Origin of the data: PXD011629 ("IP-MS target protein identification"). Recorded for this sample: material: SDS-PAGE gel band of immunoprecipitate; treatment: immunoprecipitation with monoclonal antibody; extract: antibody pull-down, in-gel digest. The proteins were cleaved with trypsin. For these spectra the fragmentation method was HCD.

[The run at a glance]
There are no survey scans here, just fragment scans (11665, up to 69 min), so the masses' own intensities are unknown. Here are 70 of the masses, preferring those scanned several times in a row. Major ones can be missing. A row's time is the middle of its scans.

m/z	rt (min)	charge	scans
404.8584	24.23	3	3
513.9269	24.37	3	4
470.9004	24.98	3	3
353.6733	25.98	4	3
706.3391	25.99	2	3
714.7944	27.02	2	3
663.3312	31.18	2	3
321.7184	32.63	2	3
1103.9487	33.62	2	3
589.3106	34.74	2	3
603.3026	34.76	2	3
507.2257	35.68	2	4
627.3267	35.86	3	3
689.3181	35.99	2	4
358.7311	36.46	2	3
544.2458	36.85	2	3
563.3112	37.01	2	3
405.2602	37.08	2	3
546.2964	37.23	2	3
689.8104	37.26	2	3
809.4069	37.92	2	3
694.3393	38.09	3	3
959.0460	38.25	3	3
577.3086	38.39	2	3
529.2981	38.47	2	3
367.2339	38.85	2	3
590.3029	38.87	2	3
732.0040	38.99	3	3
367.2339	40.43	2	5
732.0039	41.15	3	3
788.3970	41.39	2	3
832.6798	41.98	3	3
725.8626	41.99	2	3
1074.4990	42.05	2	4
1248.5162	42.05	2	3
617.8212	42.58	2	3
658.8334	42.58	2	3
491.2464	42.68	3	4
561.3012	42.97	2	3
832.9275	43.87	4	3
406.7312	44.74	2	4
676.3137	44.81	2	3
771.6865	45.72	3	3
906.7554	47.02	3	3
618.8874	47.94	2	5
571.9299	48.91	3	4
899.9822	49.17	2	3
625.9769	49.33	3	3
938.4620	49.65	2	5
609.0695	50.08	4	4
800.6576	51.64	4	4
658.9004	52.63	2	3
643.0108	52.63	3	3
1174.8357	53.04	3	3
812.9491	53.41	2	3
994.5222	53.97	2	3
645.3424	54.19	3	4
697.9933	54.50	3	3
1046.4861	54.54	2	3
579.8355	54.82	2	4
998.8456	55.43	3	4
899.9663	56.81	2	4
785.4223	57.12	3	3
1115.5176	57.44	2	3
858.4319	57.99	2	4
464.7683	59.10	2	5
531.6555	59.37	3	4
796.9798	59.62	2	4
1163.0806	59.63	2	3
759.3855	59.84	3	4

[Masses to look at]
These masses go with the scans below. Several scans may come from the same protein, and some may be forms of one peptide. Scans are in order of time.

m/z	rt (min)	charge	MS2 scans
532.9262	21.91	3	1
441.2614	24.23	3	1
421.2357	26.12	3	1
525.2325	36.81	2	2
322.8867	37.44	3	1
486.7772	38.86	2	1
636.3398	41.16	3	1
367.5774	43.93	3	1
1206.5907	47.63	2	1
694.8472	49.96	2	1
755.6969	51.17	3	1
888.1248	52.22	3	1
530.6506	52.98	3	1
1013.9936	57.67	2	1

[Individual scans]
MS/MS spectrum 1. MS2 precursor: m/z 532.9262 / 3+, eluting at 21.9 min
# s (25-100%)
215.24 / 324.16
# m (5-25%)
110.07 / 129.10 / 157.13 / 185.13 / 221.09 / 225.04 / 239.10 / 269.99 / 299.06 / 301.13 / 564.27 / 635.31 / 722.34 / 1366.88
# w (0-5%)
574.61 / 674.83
Interpretation: ALSKQEM[Oxidation]ASASSSQR
Certainty: very likely
Close rivals: none close
Annotated peaks: a2 (157.13) | b2 (185.13) | y5 (564.27) | y6 (635.31) | y7 (722.34)

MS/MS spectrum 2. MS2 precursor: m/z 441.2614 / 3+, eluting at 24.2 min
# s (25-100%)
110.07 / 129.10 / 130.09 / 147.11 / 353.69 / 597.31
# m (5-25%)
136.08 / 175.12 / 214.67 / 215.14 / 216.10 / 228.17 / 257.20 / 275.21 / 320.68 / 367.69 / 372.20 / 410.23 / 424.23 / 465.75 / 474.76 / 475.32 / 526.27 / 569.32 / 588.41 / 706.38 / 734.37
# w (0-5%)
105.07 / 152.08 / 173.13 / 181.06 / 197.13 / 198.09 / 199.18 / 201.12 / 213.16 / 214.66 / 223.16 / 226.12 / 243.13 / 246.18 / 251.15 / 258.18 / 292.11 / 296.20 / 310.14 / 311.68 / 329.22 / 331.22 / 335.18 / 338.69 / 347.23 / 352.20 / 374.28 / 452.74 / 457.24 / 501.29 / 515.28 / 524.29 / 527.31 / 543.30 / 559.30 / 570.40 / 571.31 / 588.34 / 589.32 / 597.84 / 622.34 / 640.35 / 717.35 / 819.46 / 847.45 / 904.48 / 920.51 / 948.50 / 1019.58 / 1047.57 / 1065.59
Interpretation: SQRPGAHLTVKK
Certainty: near certain
Close rivals: none close
Annotated peaks: imm. H (110.07) | y1-H2O (129.10) | y1-NH3 (130.09) | y1 (147.11) | int(TV-CO) (173.13) | int(LT-H2O) (197.13) | b2-H2O (198.09) | int(TV) (201.12) | int(LT) (215.14) | b2 (216.10) | int(HL-CO) (223.16) | int(PGA) (226.12) | int(VK) (228.17) | int(HL) (251.15) | y2-H2O (257.20) | y2-NH3 (258.18) | y2 (275.21) | int(TVK) (329.22) | int(HLT) (352.20) | b7 2+ (367.69) | b3 (372.20) | y3 (374.28) | b8 2+ (424.23) | b9-H2O 2+ (465.75) | b9 2+ (474.76) | y4 (475.32) | b10-H2O 2+ (515.28) | b10 2+ (524.29) | b5 (526.27) | a6 (569.32) | y5-H2O (570.40) | b11 2+ (588.34) | y5 (588.41) | b6 (597.31) | a7 (706.38) | b7-NH3 (717.35) | b7 (734.37) | a8 (819.46) | b8 (847.45) | a9 (920.51) | b9 (948.50) | a10 (1019.58) | b10 (1047.57)

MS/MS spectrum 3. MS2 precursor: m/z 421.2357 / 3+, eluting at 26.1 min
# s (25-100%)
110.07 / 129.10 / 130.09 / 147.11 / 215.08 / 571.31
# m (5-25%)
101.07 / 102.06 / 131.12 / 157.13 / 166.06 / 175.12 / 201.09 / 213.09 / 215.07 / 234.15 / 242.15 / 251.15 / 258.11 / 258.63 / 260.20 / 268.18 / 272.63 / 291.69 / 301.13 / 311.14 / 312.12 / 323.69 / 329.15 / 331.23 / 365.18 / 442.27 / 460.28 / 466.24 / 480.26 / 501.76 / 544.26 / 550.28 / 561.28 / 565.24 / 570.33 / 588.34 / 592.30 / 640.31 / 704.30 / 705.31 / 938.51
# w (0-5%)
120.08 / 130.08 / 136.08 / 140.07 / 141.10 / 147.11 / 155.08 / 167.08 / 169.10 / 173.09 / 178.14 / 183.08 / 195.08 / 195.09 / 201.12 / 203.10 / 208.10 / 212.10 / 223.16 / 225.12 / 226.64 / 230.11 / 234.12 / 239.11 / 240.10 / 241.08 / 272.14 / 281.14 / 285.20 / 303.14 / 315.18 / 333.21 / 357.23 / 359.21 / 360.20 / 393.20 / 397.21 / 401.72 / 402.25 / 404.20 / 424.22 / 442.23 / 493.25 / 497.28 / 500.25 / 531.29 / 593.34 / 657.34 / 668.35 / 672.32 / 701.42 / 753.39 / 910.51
Interpretation: KRM[Oxidation]EIQEAIK
Certainty: near certain
Close rivals: none close
Annotated peaks: imm. Q (101.07) | imm. E (102.06) | y1-H2O (129.10) | y1-NH3 (130.09) | y1 (147.11) | y2 (260.20) | b2-NH3 (268.18) | b4-H2O 2+ (272.14) | b4-NH3 2+ (272.63) | b4 2+ (281.14) | b2 (285.20) | int(QEA-H2O) (311.14) | int(QEA) (329.15) | y3 (331.23) | b6-NH3 2+ (393.20) | b6 2+ (401.72) | int(IQEA) (442.23) | y4-H2O (442.27) | y4 (460.28) | b7 2+ (466.24) | b4-CH4SO (497.28) | b8 2+ (501.76) | b4-NH3 (544.26) | b4 (561.28) | y5-H2O (570.33) | y5-NH3 (571.31) | y5 (588.34) | b5-NH3 (657.34) | y6 (701.42) | b8-CH4SO (938.51)

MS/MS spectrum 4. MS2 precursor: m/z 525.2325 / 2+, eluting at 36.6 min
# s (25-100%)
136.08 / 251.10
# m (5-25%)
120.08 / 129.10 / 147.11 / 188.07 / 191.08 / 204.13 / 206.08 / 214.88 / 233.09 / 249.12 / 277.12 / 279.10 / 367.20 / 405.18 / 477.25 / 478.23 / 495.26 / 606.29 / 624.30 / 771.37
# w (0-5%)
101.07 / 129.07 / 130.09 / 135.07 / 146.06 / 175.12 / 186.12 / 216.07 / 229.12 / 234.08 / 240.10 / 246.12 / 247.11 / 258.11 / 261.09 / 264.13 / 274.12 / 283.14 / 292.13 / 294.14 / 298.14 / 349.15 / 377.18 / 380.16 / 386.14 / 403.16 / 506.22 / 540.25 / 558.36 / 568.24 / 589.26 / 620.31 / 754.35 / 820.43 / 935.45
Interpretation: DYFEQYGK
Certainty: near certain
Close rivals: none close
Annotated peaks: imm. Q (101.07) | imm. F (120.08) | y1-H2O (129.10) | y1-NH3 (130.09) | imm. Y (136.08) | y1 (147.11) | y2-H2O (186.12) | y2 (204.13) | int(EQ-H2O) (240.10) | int(FE-CO) (249.12) | a2 (251.10) | int(EQ) (258.11) | b2-H2O (261.09) | int(QY-CO) (264.13) | int(FE) (277.12) | b2 (279.10) | int(QY) (292.13) | int(QYG) (349.15) | y3 (367.20) | y6-H2O 2+ (377.18) | int(FEQ) (405.18) | y4-H2O (477.25) | y4-NH3 (478.23) | y4 (495.26) | int(YFEQ) (568.24) | y5-H2O (606.29) | y5 (624.30) | y6-NH3 (754.35) | y6 (771.37)

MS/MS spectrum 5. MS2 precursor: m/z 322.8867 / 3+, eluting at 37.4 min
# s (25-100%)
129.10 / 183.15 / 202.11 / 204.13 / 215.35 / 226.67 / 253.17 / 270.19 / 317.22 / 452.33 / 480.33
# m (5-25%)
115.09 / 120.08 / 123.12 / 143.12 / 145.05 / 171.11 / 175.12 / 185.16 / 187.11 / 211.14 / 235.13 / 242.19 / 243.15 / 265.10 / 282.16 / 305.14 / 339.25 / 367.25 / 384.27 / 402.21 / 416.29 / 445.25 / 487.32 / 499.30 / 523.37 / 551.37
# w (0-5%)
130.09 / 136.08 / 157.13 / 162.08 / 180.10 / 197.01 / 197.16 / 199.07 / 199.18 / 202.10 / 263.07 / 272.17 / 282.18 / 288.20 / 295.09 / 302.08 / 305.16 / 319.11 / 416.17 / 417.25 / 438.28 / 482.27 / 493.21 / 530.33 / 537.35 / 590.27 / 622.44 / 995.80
Interpretation: LRPIAVIKG
Certainty: near certain
Close rivals: none close
Annotated peaks: b3-H2O 2+ (175.12) | y2-NH3 (187.11) | y2 (204.13) | b2-NH3 (253.17) | b2 (270.19) | int(PIA) (282.18) | y3 (317.22) | a3 (339.25) | b3 (367.25) | y4 (416.29) | int(RPIA) (438.28) | a4 (452.33) | b4 (480.33) | y5 (487.32) | a5 (523.37) | b5 (551.37)

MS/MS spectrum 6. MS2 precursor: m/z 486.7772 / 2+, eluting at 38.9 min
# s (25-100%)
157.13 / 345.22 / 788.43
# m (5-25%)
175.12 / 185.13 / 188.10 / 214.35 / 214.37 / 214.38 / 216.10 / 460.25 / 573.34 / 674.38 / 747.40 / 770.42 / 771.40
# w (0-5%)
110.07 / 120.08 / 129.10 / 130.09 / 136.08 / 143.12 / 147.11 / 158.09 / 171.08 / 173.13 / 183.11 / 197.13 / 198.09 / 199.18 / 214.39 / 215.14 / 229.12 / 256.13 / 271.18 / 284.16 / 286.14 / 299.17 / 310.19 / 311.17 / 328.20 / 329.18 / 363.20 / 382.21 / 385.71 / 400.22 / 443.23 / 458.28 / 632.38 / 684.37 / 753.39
Interpretation: AINTIQANK
Certainty: near certain
Close rivals: none close
Annotated peaks: y1-H2O (129.10) | y1-NH3 (130.09) | y1 (147.11) | a2 (157.13) | b2 (185.13) | int(NT-CO) (188.10) | int(TI-H2O) (197.13) | int(NT-H2O) (198.09) | int(TI) (215.14) | int(NT) (216.10) | a3 (271.18) | b3 (299.17) | y6-NH3 2+ (329.18) | b4-H2O (382.21) | y7-H2O 2+ (385.71) | b4 (400.22) | y4-NH3 (443.23) | y4 (460.25) | y5 (573.34) | y6 (674.38) | y7-H2O (770.42) | y7-NH3 (771.40) | y7 (788.43)

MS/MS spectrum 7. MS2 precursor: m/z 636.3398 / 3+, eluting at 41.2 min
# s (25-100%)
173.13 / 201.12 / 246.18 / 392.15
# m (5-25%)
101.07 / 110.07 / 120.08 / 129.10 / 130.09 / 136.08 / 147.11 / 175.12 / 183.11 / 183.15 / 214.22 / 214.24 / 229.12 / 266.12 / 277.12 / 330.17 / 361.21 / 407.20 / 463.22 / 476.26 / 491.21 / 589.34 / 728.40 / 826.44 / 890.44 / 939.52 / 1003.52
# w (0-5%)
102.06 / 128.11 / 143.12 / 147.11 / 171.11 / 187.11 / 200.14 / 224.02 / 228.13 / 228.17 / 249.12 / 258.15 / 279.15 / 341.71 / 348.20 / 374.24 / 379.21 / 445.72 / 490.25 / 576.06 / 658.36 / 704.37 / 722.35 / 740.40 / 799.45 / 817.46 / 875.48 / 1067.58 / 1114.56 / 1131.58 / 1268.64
Interpretation: TVEVPIHQLPASM[Oxidation]NNLK
Certainty: near certain
Close rivals: none close
Annotated peaks: imm. Q (101.07) | imm. E (102.06) | imm. H (110.07) | y1-H2O (129.10) | y1-NH3 (130.09) | y1 (147.11) | a2 (173.13) | b2-H2O (183.11) | b2 (201.12) | b3 (330.17) | int(PIH) (348.20) | y3 (374.24) | int(IHQ) (379.21) | y8 2+ (445.72) | int(PIHQ) (476.26) | int(PIHQL) (589.34) | y6 (722.35) | y8-CH4SO (826.44) | y8 (890.44) | y9-CH4SO (939.52) | y9 (1003.52) | y10-CH4SO (1067.58) | y10-NH3 (1114.56) | y10 (1131.58) | y11 (1268.64)

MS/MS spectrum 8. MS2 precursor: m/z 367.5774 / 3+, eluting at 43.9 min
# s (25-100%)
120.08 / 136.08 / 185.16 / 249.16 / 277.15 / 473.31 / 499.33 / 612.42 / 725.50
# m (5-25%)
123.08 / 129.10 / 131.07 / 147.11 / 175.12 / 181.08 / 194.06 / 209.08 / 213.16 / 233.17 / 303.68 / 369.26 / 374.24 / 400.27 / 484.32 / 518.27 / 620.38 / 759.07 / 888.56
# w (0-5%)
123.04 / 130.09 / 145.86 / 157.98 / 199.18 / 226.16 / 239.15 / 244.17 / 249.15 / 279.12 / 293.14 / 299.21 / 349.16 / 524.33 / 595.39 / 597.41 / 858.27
Interpretation: VIYILVRPK
Certainty: near certain
Close rivals: none close
Annotated peaks: y1-H2O (129.10) | y1-NH3 (130.09) | imm. Y (136.08) | y1 (147.11) | a2 (185.16) | b2 (213.16) | y2-H2O (226.16) | y2 (244.17) | int(IY-CO) (249.16) | int(IY) (277.15) | int(LVR) (369.26) | y3 (400.27) | y4 (499.33) | y5-NH3 (595.39) | y5 (612.42) | y6 (725.50) | y7 (888.56)

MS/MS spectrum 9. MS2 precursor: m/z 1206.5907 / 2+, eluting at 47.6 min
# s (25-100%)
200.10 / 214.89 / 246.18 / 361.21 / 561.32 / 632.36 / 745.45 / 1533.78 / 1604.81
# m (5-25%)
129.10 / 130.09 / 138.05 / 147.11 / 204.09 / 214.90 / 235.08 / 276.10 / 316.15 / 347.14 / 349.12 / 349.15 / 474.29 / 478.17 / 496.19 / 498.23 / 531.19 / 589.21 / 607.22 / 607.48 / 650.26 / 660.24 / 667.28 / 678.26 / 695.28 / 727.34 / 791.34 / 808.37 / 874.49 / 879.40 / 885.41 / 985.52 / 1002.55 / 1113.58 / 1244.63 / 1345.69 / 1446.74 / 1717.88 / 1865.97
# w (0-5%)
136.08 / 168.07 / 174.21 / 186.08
Interpretation: AQM[Oxidation]SNFLASTTNQQEIASLDVK
Certainty: near certain
Close rivals: none close
Annotated peaks: y1-H2O (129.10) | y1-NH3 (130.09) | y1 (147.11) | b2 (200.10) | int(M[Oxidation]S) (235.08) | y2 (246.18) | int(QM[Oxidation]) (276.10) | int(SLD) (316.15) | b3 (347.14) | int(M[Oxidation]SN) (349.12) | int(SNF) (349.15) | y3 (361.21) | y4 (474.29) | int(M[Oxidation]SNF) (496.19) | b5-NH3 (531.19) | y5 (561.32) | y6 (632.36) | b6-NH3 (678.26) | b6 (695.28) | y7 (745.45) | b7-NH3 (791.34) | b7 (808.37) | y8 (874.49) | b8 (879.40) | y9-NH3 (985.52) | y9 (1002.55) | y10-NH3 (1113.58) | y12 (1345.69) | y13 (1446.74) | y14 (1533.78) | y15 (1604.81) | y16 (1717.88)

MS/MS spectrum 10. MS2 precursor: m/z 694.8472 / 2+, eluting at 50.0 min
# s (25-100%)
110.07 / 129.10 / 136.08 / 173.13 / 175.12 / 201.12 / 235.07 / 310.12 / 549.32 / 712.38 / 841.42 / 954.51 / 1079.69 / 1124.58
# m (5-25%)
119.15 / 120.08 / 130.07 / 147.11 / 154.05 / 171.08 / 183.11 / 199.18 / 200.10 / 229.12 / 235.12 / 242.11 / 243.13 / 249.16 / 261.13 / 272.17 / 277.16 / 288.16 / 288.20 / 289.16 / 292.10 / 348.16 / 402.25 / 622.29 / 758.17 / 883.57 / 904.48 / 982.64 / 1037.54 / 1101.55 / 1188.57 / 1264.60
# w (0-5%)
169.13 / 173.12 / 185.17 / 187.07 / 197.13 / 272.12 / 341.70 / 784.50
Interpretation: TVSM[Oxidation]LEYFINR
Certainty: near certain
Close rivals: none close
Annotated peaks: imm. F (120.08) | imm. Y (136.08) | a2 (173.13) | y1 (175.12) | b2-H2O (183.11) | b2 (201.12) | int(SM[Oxidation]) (235.07) | int(LE) (243.13) | int(M[Oxidation]L) (261.13) | b3 (288.16) | y2 (289.16) | int(SM[Oxidation]L) (348.16) | y3 (402.25) | y4 (549.32) | y5 (712.38) | y6 (841.42) | y7 (954.51) | y8-CH4SO (1037.54) | y8 (1101.55) | y9-CH4SO (1124.58) | y9 (1188.57)

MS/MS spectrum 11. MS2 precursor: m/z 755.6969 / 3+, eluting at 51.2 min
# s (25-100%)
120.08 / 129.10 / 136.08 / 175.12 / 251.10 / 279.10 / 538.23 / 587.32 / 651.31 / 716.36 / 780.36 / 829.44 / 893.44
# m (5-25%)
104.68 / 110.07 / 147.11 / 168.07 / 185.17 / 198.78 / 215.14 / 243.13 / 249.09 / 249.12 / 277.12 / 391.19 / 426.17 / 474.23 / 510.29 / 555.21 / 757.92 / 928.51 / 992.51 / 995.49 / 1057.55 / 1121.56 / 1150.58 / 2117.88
Interpretation: DYFEQYGKIEVIEIM[Oxidation]TDR
Certainty: near certain
Close rivals: none close
Annotated peaks: imm. F (120.08) | imm. Y (136.08) | y1 (175.12) | int(IE-CO) (215.14) | int(IE) (243.13) | int(M[Oxidation]T) (249.09) | int(FE-CO) (249.12) | a2 (251.10) | int(FE) (277.12) | b2 (279.10) | y3 (391.19) | b3 (426.17) | y4-CH4SO (474.23) | y4 (538.23) | b4 (555.21) | y5-CH4SO (587.32) | y5 (651.31) | y6-CH4SO (716.36) | y6 (780.36) | y7-CH4SO (829.44) | y7 (893.44) | y8-CH4SO (928.51) | y8 (992.51) | y9-CH4SO (1057.55) | y9 (1121.56)

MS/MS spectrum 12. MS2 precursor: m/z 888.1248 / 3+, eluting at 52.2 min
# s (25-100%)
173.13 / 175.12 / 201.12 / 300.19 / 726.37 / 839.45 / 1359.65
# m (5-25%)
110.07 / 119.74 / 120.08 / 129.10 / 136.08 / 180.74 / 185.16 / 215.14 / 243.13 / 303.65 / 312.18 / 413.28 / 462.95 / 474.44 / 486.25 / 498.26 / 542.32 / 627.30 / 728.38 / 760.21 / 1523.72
Interpretation: SLVIELDKELYGPDNHLVEWHR
Certainty: near certain
Close rivals: none close
Annotated peaks: imm. H (110.07) | imm. Y (136.08) | a2 (173.13) | y1 (175.12) | b2 (201.12) | int(IE-CO) (215.14) | int(IE) (243.13) | b3 (300.19) | y2 (312.18) | b4 (413.28) | int(ELDK) (486.25) | y3 (498.26) | b5 (542.32) | y4 (627.30) | y5 (726.37) | y6 (839.45) | y11 (1359.65)

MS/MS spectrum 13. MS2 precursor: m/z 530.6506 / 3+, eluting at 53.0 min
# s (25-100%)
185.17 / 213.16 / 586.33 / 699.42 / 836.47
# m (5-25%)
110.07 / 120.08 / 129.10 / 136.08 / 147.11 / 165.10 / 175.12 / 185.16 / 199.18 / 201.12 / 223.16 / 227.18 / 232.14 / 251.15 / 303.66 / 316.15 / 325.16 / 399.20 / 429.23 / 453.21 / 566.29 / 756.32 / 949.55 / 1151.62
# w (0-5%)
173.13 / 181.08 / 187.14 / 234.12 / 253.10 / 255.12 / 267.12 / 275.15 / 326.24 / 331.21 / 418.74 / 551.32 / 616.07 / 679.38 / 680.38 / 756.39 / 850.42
Interpretation: IVLLSDIHLGPTVGR
Certainty: near certain
Close rivals: none close
Annotated peaks: imm. H (110.07) | int(LS-CO) (173.13) | y1 (175.12) | a2 (185.17) | int(LL-CO) (199.18) | int(LS) (201.12) | b2 (213.16) | int(IH-CO) (223.16) | int(LL) (227.18) | y2 (232.14) | int(IH) (251.15) | int(LSD) (316.15) | b3 (326.24) | y3 (331.21) | y8 2+ (418.74) | int(LLSD) (429.23) | int(SDIH) (453.21) | y6 (586.33) | y7 (699.42) | y8 (836.47) | y9 (949.55) | y11 (1151.62)

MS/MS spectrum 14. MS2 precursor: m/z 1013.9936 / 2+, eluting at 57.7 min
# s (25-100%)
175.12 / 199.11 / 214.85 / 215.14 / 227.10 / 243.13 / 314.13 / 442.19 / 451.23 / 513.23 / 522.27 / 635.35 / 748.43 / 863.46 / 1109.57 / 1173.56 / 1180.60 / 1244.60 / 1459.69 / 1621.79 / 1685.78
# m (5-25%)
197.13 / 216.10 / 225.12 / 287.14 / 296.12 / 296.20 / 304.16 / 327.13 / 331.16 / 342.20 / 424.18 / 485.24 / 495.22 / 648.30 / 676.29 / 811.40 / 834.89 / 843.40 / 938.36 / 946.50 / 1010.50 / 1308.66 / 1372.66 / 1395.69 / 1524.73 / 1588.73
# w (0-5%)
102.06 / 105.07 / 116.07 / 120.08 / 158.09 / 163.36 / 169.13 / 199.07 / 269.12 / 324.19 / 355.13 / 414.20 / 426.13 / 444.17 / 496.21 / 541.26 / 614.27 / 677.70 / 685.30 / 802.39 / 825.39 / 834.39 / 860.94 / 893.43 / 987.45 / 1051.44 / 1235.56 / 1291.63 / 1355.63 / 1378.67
Interpretation: ELVPESQAYM[Oxidation]DLLAFER
Certainty: near certain
Close rivals: none close
Annotated peaks: a1 (102.06) | imm. F (120.08) | y1-NH3 (158.09) | int(VP-CO) (169.13) | y1 (175.12) | int(VP) (197.13) | int(PE-CO) (199.11) | a2 (215.14) | int(SQ) (216.10) | b2-H2O (225.12) | int(PE) (227.10) | b2 (243.13) | y2-NH3 (287.14) | int(PES-H2O) (296.12) | y2 (304.16) | int(PES) (314.13) | b3-H2O (324.19) | b3 (342.20) | int(YM[Oxidation]D) (426.13) | int(PESQ) (442.19) | y3 (451.23) | int(PESQA) (513.23) | y4 (522.27) | y5 (635.35) | int(PESQAY) (676.29) | y6 (748.43) | y14-CH4SO 2+ (811.40) | y14-H2O 2+ (834.39) | y14-NH3 2+ (834.89) | y14 2+ (843.40) | y7 (863.46) | y8-CH4SO (946.50) | y8 (1010.50) | y9-CH4SO (1109.57) | y9 (1173.56) | y10-CH4SO (1180.60) | y10 (1244.60) | y11-CH4SO (1308.66) | y11-NH3 (1355.63) | y11 (1372.66) | y12-CH4SO (1395.69) | y12 (1459.69) | y13-CH4SO (1524.73) | y13 (1588.73) | y14-CH4SO (1621.79) | y14 (1685.78)

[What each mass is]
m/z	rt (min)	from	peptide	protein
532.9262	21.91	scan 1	ALSKQEM[Oxidation]ASASSSQR	HNRNPA1 (or a close relative)
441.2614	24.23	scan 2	SQRPGAHLTVKK	HNRNPA1 (or a close relative)
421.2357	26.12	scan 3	KRM[Oxidation]EIQEAIK	SMARCD2
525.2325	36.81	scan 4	DYFEQYGK	HNRNPA1 (or a close relative)
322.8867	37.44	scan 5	LRPIAVIKG	RTCB
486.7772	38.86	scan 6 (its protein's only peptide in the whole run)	AINTIQANK	Eukaryotic translation initiation factor 3 subunit M (A0AB40E878) (rests on one peptide)
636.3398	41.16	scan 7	TVEVPIHQLPASM[Oxidation]NNLK	TMPPE
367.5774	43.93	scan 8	VIYILVRPK	FAR2
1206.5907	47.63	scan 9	AQM[Oxidation]SNFLASTTNQQEIASLDVK	SMARCD2
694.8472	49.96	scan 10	TVSM[Oxidation]LEYFINR	FAR2
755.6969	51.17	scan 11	DYFEQYGKIEVIEIM[Oxidation]TDR	HNRNPA1 (or a close relative)
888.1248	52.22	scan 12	SLVIELDKELYGPDNHLVEWHR	SMARCD2
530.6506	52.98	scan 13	IVLLSDIHLGPTVGR	TMPPE
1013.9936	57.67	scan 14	ELVPESQAYM[Oxidation]DLLAFER	SMARCD2 (or a close relative)

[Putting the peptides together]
- Scans 1, 2, 4 and 11: 4 peptides of Heterogeneous nuclear ribonucleoprotein A1 (HNRNPA1, P09651, Homo sapiens). These scans cover residues 95-106, 123-140 and 180-194 of its 372 residues. Each could also come from a close relative.
- Scans 3, 9, 12 and 14: 4 peptides of SWI/SNF-related matrix-associated actin-dependent regulator of chromatin subfamily D member 2 (SMARCD2, Q92925, Homo sapiens). These scans cover residues 151-167, 176-185, 255-276 and 418-439 of its 531 residues. 1 of the peptides could also come from a close relative.
- Scans 7 and 13: 2 peptides of Transmembrane protein with metallophosphoesterase domain (TMPPE, Q6ZT21, Homo sapiens). These scans cover residues 192-223 of its 453 residues.
- Scans 8 and 10: 2 peptides of Fatty acyl-CoA reductase 2 (FAR2, Q96K12, Homo sapiens). These scans cover residues 39-47 and 387-397 of its 515 residues.